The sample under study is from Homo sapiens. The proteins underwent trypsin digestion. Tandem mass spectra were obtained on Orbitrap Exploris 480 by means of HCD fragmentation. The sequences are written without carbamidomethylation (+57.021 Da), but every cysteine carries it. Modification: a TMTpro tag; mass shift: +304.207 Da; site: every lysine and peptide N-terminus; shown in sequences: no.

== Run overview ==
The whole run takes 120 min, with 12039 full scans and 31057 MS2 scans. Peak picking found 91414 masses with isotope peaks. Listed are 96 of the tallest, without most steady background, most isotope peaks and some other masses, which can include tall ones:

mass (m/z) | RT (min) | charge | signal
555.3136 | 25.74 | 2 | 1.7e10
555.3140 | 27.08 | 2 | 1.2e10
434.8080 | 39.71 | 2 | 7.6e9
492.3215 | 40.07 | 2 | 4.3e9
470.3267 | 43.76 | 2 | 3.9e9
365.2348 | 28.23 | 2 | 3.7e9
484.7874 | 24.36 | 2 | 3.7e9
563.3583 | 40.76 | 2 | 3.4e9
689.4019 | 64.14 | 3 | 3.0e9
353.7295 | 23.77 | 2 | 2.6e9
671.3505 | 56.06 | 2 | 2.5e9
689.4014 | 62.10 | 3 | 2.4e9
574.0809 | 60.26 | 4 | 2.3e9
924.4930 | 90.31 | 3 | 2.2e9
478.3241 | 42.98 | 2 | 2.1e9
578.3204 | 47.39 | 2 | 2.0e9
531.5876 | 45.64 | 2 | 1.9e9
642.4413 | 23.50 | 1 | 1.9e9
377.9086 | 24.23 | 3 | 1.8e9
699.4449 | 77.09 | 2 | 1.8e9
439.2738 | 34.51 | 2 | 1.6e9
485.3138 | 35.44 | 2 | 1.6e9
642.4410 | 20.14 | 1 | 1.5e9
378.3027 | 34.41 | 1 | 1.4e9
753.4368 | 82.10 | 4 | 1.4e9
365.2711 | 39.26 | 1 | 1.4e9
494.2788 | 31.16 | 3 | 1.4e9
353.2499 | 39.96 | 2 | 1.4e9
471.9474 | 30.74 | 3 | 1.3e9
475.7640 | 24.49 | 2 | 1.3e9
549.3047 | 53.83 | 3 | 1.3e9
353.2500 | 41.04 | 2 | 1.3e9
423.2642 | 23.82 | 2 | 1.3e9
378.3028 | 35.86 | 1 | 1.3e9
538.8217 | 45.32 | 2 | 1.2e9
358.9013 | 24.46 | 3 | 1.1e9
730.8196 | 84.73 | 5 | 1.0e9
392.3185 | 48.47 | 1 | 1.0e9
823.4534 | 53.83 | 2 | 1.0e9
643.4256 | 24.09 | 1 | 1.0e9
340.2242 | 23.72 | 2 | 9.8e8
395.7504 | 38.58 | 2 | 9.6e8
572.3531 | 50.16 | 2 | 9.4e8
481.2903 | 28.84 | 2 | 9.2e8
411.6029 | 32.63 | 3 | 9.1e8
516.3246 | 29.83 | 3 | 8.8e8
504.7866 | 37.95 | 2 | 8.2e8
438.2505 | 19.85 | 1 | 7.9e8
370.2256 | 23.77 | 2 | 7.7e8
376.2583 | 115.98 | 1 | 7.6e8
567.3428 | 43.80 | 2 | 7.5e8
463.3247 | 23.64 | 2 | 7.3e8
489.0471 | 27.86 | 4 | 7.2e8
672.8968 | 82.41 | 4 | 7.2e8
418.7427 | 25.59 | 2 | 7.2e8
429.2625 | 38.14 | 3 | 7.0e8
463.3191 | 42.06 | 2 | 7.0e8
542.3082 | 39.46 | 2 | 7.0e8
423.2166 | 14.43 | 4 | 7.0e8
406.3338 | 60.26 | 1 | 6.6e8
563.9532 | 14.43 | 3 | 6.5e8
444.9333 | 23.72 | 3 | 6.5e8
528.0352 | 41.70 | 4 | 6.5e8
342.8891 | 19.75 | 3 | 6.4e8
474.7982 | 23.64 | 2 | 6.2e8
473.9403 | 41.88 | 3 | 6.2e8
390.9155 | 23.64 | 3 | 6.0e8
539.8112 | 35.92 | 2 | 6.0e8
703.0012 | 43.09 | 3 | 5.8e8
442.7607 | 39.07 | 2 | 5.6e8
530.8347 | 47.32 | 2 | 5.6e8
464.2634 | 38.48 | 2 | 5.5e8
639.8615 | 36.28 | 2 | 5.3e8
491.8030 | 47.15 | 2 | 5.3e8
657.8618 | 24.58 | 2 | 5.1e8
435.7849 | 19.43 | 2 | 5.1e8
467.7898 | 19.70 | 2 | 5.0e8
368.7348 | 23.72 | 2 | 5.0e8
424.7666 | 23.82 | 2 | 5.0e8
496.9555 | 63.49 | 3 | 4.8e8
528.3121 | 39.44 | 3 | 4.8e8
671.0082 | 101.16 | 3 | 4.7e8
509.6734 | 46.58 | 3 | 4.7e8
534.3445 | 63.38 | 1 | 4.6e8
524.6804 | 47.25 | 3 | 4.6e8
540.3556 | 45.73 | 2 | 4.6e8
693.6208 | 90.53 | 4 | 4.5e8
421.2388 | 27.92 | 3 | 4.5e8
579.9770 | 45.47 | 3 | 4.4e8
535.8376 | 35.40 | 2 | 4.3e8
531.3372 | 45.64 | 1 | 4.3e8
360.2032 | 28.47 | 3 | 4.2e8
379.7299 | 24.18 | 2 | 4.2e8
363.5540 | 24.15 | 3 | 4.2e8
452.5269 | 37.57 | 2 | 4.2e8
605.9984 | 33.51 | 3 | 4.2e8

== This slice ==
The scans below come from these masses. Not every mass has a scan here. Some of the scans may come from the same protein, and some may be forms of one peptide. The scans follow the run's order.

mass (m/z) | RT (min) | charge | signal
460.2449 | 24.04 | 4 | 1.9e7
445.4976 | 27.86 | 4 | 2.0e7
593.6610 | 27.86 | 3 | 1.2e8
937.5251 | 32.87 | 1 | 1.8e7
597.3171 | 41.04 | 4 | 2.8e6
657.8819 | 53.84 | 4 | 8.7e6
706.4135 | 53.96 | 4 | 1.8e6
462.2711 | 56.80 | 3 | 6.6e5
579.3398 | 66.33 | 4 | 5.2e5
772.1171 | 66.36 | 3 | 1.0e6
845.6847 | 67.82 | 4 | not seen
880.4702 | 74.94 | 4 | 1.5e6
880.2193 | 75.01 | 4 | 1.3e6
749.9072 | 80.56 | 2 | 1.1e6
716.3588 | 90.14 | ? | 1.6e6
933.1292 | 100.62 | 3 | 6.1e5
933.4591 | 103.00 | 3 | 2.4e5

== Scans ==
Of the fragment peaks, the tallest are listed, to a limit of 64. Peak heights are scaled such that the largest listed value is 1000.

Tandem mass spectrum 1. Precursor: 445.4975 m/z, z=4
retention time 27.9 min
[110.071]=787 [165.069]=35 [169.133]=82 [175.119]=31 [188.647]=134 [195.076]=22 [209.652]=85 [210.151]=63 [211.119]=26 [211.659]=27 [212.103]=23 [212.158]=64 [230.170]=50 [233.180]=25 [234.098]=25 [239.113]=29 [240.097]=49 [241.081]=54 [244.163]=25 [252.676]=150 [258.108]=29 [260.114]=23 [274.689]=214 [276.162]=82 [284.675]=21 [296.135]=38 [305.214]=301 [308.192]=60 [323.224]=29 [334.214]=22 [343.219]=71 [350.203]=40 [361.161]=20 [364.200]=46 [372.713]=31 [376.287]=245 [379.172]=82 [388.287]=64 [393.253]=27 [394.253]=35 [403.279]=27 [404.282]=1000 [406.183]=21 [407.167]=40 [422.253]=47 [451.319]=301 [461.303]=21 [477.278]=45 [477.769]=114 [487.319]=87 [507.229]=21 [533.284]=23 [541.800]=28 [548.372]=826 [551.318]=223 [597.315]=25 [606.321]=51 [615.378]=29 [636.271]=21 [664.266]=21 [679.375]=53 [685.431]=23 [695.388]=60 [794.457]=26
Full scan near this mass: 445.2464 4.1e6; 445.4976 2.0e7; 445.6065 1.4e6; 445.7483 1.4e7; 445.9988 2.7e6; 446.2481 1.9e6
Top hit: VM[Oxidation]QEQGTHPK
Assignment confidence: 0.99
Other contenders: none found
Source protein: Myosin-9 (MYH9, P35579)
Fragment matches:
y1 451.319
y2 548.372
y2++ 274.689
y3 685.431
y3++ 343.219
y5++ 422.253
b1 404.282
b2 551.318
b3 679.375
y6-H2O++ 477.278
y6-NH3++ 477.769
y7-H2O++ 541.800
y8-NH3++ 606.321
b2-CH4SO 487.319
b3-CH4SO 615.378
a1 376.287
internal-TH-CO 211.119
internal-TH 239.113
internal-QE-H2O 240.097
internal-QE 258.108
internal-GTH 296.135
imm. H 110.071
whole tag 305.214

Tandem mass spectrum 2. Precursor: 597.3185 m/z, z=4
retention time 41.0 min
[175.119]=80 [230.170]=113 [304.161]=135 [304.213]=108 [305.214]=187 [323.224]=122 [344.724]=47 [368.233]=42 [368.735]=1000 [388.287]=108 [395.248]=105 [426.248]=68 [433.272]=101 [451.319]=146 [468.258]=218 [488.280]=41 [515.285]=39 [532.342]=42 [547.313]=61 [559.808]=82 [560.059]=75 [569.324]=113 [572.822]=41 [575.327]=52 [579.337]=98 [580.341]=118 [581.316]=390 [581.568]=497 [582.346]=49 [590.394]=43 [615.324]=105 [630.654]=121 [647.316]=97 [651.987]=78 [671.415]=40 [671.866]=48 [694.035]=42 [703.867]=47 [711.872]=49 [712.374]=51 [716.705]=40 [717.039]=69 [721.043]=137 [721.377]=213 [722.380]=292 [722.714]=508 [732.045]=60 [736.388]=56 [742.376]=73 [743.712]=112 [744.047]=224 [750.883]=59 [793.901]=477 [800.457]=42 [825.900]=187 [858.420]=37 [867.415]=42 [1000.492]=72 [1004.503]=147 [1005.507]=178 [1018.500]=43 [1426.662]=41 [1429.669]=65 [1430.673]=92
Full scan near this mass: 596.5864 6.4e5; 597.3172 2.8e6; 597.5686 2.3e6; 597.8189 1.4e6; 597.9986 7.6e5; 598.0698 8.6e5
Top hit: QVREM[Oxidation]EAELEDERK
Assignment confidence: 0.99
Other contenders: none found
Source protein: Myosin-9 (MYH9, P35579)
Fragment matches:
y1 451.319
y2++ 304.213
y3++ 368.735
y4++ 426.248
y6++ 547.313
y9++ 711.872
b1 433.272
b2 532.342
b3++ 344.724
b9++ 703.867
b11++ 825.900
y2-NH3 590.394
b3-NH3 671.415
b4-NH3 800.457
parent-CH4SO++++ 581.316
whole tag 305.214
parent-CH4SO++++ 13C 581.568
y9++ 13C 712.374

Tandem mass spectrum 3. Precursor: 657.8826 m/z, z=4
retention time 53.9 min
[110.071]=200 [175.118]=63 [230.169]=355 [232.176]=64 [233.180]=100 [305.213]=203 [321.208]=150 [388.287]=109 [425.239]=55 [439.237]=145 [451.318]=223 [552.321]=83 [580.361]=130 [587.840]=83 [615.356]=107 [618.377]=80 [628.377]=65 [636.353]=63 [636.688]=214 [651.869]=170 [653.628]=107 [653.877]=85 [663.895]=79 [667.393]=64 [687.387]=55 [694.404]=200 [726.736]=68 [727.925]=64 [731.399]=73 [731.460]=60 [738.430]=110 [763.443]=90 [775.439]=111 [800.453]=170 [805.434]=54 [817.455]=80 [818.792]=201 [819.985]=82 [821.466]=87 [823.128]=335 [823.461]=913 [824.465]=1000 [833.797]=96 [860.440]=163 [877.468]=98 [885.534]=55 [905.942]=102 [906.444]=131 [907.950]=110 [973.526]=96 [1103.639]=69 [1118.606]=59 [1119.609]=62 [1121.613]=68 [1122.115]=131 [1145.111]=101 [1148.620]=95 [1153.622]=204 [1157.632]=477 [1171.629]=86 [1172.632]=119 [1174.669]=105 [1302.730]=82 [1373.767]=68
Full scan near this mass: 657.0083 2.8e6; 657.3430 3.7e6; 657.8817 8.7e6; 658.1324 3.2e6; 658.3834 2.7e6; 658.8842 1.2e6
Top hit: ASREEILAQAKENEK
Assignment confidence: 0.99
Other contenders: none found
Source protein: Myosin-9 (MYH9, P35579)
Fragment matches:
y1 451.318
y2 580.361
y3 694.404
y5++ 628.377
y6++ 663.895
y7++ 727.925
y8++ 763.443
y9++ 819.985
b5 877.468
b5++ 439.237
b7 1103.639
b7++ 552.321
b8 1174.669
b8++ 587.840
b9 1302.730
b9++ 651.869
b10 1373.767
b10++ 687.387
b14+++ 726.736
y4-H2O 805.434
b4-NH3 731.399
b5-NH3 860.440
b6-NH3 973.526
parent-NH3++++ 653.628
whole tag 305.213
parent-NH3++++ 13C 653.877

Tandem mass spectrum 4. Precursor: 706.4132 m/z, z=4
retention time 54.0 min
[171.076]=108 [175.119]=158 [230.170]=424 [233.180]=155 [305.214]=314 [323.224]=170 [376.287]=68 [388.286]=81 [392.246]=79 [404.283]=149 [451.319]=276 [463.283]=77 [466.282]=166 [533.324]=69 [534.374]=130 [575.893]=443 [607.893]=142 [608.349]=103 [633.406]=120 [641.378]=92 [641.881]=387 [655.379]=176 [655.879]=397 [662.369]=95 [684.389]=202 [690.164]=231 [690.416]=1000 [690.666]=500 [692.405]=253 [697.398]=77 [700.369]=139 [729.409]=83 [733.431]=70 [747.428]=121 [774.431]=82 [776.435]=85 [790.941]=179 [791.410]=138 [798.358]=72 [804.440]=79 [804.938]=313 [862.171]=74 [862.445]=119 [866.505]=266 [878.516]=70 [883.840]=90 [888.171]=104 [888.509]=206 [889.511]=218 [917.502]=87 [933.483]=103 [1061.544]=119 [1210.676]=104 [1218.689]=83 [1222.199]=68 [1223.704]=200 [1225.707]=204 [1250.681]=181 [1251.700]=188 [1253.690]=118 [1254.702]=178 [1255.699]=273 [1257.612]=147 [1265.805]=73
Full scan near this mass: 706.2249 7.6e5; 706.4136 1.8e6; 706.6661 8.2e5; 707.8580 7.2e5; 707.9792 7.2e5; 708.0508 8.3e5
Top hit: VEEEAAQKN[Deamidated]M[Oxidation]ALKK
Assignment confidence: 0.90
Other contenders: none found
Source protein: Myosin-9 (MYH9, P35579)
Fragment matches:
y1 451.319
y4++ 534.374
y5++ 607.893
b1 404.283
b2 533.324
b3 662.369
b4 791.410
b5 862.445
b6 933.483
b7 1061.544
b8++ 747.428
b9++ 804.938
y5-CH4SO++ 575.893
y6-CH4SO 1265.805
a1 376.287
parent-CH4SO++++ 690.416
whole tag 305.214
parent-CH4SO++++ 13C 690.666

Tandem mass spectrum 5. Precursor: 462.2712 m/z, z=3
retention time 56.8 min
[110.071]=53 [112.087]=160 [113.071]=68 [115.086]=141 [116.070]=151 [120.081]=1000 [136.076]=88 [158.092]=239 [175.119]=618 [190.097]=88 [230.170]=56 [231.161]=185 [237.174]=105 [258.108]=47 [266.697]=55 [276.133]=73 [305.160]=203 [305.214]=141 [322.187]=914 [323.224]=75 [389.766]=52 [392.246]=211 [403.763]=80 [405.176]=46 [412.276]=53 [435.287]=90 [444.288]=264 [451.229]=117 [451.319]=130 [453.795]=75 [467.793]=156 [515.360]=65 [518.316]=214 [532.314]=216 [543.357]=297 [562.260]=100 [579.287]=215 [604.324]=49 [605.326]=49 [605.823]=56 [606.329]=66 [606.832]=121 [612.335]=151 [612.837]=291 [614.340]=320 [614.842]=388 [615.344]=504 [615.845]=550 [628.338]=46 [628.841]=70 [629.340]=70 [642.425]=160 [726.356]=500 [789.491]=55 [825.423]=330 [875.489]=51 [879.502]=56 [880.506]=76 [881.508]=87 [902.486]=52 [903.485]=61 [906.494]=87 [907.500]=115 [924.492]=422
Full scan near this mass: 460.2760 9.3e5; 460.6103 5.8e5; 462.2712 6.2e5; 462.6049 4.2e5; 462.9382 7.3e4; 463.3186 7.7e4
Top hit: RVVFQEFR
Assignment confidence: 0.99
Other contenders: none found
Source protein: Myosin-9 (MYH9, P35579)
Fragment matches:
y1 175.119
y2 322.187
y3 451.229
y4 579.287
y5 726.356
y6 825.423
y7 924.492
b1++ 231.161
b4++ 403.763
b5++ 467.793
b6++ 532.314
y1-NH3 158.092
y2-NH3 305.160
y4-NH3 562.260
b2-NH3 543.357
b3-NH3 642.425
b4-NH3 789.491
internal-QE 258.108
internal-FQ 276.133
internal-FQE 405.176
imm. R-NH3 112.087
imm. F 120.081
whole tag 305.214

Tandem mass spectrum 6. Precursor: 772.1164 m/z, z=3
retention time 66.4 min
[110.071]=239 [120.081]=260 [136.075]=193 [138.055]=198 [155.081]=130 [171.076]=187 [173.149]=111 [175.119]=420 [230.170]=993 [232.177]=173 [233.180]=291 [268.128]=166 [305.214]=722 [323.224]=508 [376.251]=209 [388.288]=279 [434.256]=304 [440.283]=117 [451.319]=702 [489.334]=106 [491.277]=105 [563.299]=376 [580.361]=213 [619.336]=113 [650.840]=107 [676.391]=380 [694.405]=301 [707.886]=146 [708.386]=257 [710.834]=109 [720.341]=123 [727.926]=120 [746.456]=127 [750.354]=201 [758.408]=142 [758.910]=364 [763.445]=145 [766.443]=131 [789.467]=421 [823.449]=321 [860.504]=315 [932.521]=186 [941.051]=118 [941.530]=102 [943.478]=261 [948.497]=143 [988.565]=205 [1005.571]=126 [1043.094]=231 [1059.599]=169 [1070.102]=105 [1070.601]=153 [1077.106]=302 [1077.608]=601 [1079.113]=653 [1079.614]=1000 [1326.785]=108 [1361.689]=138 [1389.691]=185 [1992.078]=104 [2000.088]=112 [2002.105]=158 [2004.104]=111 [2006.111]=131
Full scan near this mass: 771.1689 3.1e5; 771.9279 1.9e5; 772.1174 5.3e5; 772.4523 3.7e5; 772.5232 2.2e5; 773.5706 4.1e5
Compared with scan 3, the neutral mass is about 314.17 Da lighter. The peaks in common include scan 3's y1, y2, y3, y7++ and y8++. Shifted by that mass: scan 3's b5 to 563.299 (b2 here), b7 to 789.467 (b4 here), b8 to 860.504 (b5 here), b9 to 988.565 (b6 here), b10 to 1059.599 (b7 here).
Top hit: EEILAQAKENEK
Assignment confidence: 0.99
Other contenders: none found
Source protein: Myosin-9 (MYH9, P35579)
Fragment matches:
y1 451.319
y2 580.361
y3 694.405
y4 823.449
y6 1326.785
y7++ 727.926
y8++ 763.445
y11++ 941.051
b1 434.256
b2 563.299
b4 789.467
b5 860.504
b6 988.565
b7 1059.599
b8++ 746.456
b11++ 932.521
y3-H2O 676.391
parent-NH3+++ 766.443
whole tag 305.214

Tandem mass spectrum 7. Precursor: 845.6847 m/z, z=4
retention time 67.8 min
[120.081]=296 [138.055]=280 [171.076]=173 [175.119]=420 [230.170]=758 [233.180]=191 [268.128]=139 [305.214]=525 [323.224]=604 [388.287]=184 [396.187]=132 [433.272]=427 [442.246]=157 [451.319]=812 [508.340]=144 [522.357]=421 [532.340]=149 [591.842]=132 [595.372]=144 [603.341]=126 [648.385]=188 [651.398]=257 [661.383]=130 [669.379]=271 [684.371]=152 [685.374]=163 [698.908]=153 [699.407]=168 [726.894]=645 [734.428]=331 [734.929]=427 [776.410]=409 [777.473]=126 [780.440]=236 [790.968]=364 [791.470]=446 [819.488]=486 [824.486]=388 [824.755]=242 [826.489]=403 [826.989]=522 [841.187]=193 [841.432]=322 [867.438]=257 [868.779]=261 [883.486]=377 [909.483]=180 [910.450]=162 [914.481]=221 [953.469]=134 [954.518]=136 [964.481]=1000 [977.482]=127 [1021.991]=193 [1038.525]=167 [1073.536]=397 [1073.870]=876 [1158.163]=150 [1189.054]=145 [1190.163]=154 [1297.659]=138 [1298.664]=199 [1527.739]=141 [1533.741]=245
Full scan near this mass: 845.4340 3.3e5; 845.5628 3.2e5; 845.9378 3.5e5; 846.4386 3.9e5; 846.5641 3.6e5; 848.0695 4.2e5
Top hit: QVEDEKN[Deamidated]SFREQLEEEEEAK
Assignment confidence: 0.98
Other contenders: none found
Source protein: Myosin-9 (MYH9, P35579)
Fragment matches:
y1 451.319
y2 522.357
y3 651.398
y4 780.440
y5 909.483
y6 1038.525
y13++ 964.481
y14++ 1021.991
y16+++ 868.779
b1 433.272
b2 532.340
b3 661.383
b4 776.410
b6++ 669.379
b7++ 726.894
b16+++ 867.438
b17+++ 910.450
b18+++ 953.469
parent-H2O++++ 841.187
parent-NH3++++ 841.432
imm. F 120.081
whole tag 305.214

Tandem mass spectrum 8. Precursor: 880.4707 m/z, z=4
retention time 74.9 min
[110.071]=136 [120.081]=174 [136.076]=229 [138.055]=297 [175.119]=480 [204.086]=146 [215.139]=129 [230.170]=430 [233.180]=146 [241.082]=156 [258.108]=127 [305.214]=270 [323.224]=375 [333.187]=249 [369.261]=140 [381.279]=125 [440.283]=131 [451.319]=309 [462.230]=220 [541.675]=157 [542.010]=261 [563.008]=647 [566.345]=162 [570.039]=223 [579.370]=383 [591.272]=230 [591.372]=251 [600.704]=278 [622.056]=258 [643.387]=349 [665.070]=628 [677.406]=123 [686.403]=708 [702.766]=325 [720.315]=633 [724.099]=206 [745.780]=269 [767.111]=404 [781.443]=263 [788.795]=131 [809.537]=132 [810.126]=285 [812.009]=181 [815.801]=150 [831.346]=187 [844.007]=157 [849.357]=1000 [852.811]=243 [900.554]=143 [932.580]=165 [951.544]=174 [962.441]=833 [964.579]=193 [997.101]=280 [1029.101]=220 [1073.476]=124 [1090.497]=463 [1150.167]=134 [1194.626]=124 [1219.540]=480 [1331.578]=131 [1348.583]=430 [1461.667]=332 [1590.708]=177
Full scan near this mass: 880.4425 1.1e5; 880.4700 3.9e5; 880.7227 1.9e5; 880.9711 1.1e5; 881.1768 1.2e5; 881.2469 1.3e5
Top hit: KKM[Oxidation]QQNIQELEEQLEEEESAR isolated at M+1
Assignment confidence: 0.99
Other contenders: none found
Source protein: Myosin-9 (MYH9, P35579)
Fragment matches:
y1 175.119
y3 333.187
y4 462.230
y5 591.272
y6 720.315
y7 849.357
y8 962.441
y9 1090.497
y10 1219.540
y11 1348.583
y12 1461.667
y13 1590.708
b1++ 369.261
b6++ 844.007
b6+++ 563.008
b7++ 900.554
b7+++ 600.704
b8++ 964.579
b8+++ 643.387
b9++ 1029.101
b9+++ 686.403
b10+++ 724.099
b11++ 1150.167
b11+++ 767.111
b12+++ 810.126
b13+++ 852.811
y7-H2O 831.346
y9-NH3 1073.476
internal-QE 258.108
whole tag 305.214

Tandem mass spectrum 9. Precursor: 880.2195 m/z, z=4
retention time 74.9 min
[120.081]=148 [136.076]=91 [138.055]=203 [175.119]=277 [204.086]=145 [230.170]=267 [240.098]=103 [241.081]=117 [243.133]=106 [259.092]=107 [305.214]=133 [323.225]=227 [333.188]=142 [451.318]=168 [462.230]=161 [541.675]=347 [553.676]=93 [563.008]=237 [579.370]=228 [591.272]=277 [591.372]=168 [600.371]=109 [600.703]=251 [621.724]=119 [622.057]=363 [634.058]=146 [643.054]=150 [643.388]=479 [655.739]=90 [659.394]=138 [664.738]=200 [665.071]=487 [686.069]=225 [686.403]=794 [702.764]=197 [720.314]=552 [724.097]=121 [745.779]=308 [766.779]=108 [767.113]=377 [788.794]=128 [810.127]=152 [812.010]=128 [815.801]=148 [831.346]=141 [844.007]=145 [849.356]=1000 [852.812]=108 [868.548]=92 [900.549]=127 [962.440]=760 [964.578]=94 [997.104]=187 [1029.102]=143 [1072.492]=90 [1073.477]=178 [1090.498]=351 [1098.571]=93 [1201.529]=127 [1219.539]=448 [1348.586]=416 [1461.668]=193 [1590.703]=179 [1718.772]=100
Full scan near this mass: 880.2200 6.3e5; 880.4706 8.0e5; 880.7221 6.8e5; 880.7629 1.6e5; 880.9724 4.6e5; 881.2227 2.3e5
Top hit: KKM[Oxidation]QQNIQELEEQLEEEESAR
Assignment confidence: 0.99
Other contenders: none found
Source protein: Myosin-9 (MYH9, P35579)
Fragment matches:
y1 175.119
y3 333.188
y4 462.230
y5 591.272
y6 720.314
y7 849.356
y8 962.440
y9 1090.498
y10 1219.539
y11 1348.586
y12 1461.668
y13 1590.703
y14 1718.772
b6++ 844.007
b6+++ 563.008
b7++ 900.549
b7+++ 600.703
b8++ 964.578
b8+++ 643.388
b9++ 1029.102
b9+++ 686.403
b10+++ 724.097
b11+++ 767.113
b12+++ 810.127
b13+++ 852.812
y7-H2O 831.346
y9-H2O 1072.492
y9-NH3 1073.477
y10-H2O 1201.529
internal-EE-H2O 241.081
internal-EL 243.133
internal-EE 259.092
whole tag 305.214

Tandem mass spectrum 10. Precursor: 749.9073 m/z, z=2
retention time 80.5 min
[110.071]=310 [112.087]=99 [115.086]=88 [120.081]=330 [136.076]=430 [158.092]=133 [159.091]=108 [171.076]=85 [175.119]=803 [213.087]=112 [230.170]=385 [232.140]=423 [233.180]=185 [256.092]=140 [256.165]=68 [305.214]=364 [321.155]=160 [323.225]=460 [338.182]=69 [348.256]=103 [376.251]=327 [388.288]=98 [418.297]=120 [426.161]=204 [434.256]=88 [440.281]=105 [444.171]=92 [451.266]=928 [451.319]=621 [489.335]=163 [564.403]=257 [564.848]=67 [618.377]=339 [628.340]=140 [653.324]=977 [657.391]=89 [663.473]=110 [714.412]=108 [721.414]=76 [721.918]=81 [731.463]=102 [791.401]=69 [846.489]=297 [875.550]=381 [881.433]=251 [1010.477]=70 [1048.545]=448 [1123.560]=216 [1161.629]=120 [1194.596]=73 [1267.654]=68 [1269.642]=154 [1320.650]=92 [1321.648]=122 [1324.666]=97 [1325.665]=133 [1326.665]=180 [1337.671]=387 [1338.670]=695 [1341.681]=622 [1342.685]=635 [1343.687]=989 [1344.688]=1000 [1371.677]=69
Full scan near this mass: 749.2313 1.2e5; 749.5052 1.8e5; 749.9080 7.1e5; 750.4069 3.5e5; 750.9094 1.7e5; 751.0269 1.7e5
Top hit: ALELDSN[Deamidated]LYR
Assignment confidence: 0.99
Other contenders: none found
Source protein: Myosin-9 (MYH9, P35579)
Fragment matches:
y1 175.119
y2 338.182
y3 451.266
y5 653.324
y7 881.433
y8 1010.477
y9 1123.560
b1 376.251
b2 489.335
b3 618.377
b4 731.463
b5 846.489
b7 1048.545
b8 1161.629
y1-NH3 158.092
y2-NH3 321.155
a1 348.256
imm. R-NH3 112.087
imm. Y 136.076
whole tag 305.214

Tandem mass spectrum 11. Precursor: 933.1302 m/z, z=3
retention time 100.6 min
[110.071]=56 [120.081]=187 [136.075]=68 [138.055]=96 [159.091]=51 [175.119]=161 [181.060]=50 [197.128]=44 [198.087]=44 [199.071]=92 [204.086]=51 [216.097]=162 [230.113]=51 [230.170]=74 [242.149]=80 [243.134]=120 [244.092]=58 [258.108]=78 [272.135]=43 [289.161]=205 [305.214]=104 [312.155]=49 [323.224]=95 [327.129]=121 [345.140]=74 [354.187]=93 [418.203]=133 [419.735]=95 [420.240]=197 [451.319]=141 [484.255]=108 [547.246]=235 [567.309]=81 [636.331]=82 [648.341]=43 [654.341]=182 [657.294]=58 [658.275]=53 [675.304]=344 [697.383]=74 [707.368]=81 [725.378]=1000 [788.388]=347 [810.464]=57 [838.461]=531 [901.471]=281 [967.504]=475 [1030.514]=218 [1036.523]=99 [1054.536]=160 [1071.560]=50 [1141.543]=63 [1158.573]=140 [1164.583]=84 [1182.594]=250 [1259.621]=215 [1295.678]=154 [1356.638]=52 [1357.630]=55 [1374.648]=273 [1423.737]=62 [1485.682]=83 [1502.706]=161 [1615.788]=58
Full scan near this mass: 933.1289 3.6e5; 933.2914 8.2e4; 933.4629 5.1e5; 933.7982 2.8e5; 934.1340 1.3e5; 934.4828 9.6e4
Top hit: DFSALESQLQDTQELLQEENR
Assignment confidence: 0.99
Other contenders: none found
Source protein: Myosin-9 (MYH9, P35579)
Fragment matches:
y1 175.119
y2 289.161
y3 418.203
y4 547.246
y5 675.304
y6 788.388
y7 901.471
y8 1030.514
y9 1158.573
y10 1259.621
y11 1374.648
y12 1502.706
y13 1615.788
b1 420.240
b2 567.309
b3 654.341
b4 725.378
b5 838.461
b6 967.504
b7 1054.536
b8 1182.594
b9 1295.678
b10 1423.737
y2-NH3 272.135
y5-H2O 657.294
y5-NH3 658.275
y9-NH3 1141.543
y11-H2O 1356.638
y11-NH3 1357.630
y12-NH3 1485.682
b3-H2O 636.331
b4-H2O 707.368
b7-H2O 1036.523
b8-H2O 1164.583
a4 697.383
a5 810.464
internal-SQ-H2O 198.087
internal-SQ 216.097
internal-TQ 230.113
internal-QL 242.149
internal-LE 243.134
internal-QD 244.092
internal-QE 258.108
internal-ESQ-H2O 327.129
internal-ESQ 345.140
imm. F 120.081
whole tag 305.214

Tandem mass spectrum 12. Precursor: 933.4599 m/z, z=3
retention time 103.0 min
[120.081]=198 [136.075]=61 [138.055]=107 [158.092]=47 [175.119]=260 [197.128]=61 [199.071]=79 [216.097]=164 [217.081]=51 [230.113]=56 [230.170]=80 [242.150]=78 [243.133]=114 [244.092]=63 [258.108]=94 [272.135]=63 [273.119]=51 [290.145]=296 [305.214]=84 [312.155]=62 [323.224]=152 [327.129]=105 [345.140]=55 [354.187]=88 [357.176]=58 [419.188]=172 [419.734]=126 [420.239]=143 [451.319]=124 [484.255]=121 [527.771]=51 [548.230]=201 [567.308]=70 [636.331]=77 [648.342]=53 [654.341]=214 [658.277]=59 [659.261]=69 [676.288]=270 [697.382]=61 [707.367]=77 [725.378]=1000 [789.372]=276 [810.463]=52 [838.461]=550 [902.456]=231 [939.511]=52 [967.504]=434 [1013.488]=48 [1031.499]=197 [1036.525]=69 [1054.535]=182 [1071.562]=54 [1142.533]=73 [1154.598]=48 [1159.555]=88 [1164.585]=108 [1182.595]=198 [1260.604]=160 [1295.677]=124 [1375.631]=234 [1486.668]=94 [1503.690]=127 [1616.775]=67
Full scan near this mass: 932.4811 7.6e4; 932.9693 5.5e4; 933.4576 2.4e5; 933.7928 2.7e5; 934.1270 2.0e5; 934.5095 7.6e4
Compared with scan 11, the neutral mass is about 0.99 Da heavier. The peaks in common include that scan's b3, b4, b5, b6, b7, b8, b9 and y1. Shifted by that mass: that scan's y2 to 290.145, y3 to 419.188, y4 to 548.230, y5 to 676.288, y6 to 789.372.
Top hit: DFSALESQLQDTQELLQEEN[Deamidated]R
Assignment confidence: 0.99
Other contenders: none found
Source protein: Myosin-9 (MYH9, P35579)
Fragment matches:
y1 175.119
y2 290.145
y3 419.188
y4 548.230
y5 676.288
y6 789.372
y7 902.456
y8 1031.499
y9 1159.555
y10 1260.604
y11 1375.631
y12 1503.690
y13 1616.775
b1 420.239
b2 567.308
b3 654.341
b4 725.378
b5 838.461
b6 967.504
b7 1054.535
b8 1182.595
b9 1295.677
y1-NH3 158.092
y2-H2O 272.135
y2-NH3 273.119
y5-H2O 658.277
y5-NH3 659.261
y8-H2O 1013.488
y9-NH3 1142.533
y12-NH3 1486.668
b3-H2O 636.331
b4-H2O 707.367
b7-H2O 1036.525
b8-H2O 1164.585
a4 697.382
a5 810.463
a6 939.511
a8 1154.598
internal-ES-H2O 199.071
internal-SQ 216.097
internal-ES 217.081
internal-TQ 230.113
internal-QL 242.150
internal-LE 243.133
internal-QD 244.092
internal-QE 258.108
internal-ESQ-H2O 327.129
internal-ESQ 345.140
internal-LQD 357.176
imm. F 120.081
whole tag 305.214

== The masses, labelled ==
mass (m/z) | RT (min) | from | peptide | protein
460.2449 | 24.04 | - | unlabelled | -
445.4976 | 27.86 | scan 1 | VM[Oxidation]QEQGTHPK | MYH9
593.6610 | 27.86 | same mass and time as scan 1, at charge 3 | VM[Oxidation]QEQGTHPK | MYH9
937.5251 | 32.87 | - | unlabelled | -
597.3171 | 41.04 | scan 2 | QVREM[Oxidation]EAELEDERK | MYH9
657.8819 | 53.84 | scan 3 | ASREEILAQAKENEK | MYH9
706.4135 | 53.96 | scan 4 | VEEEAAQKN[Deamidated]M[Oxidation]ALKK | MYH9
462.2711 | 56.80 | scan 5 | RVVFQEFR | MYH9
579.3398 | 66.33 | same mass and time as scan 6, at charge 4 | EEILAQAKENEK | MYH9
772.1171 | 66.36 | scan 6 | EEILAQAKENEK | MYH9
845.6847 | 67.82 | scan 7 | QVEDEKN[Deamidated]SFREQLEEEEEAK | MYH9
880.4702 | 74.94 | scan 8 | KKM[Oxidation]QQNIQELEEQLEEEESAR isolated at M+1 | MYH9
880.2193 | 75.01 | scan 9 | KKM[Oxidation]QQNIQELEEQLEEEESAR | MYH9
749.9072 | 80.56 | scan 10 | ALELDSN[Deamidated]LYR | MYH9
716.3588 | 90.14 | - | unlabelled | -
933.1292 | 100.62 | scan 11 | DFSALESQLQDTQELLQEENR | MYH9
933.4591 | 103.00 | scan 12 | DFSALESQLQDTQELLQEEN[Deamidated]R | MYH9

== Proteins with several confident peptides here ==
- Scans 1, 2, 3, 4, 5, 6, 7, 8, 9, 10, 11 and 12: 10 peptides of Myosin-9 (MYH9, P35579). These scans cover residues 546-555, 711-718, 746-755, 939-959, 1092-1105, 1302-1322, 1333-1352, 1590-1603 and 1659-1673 of its 1960 residues.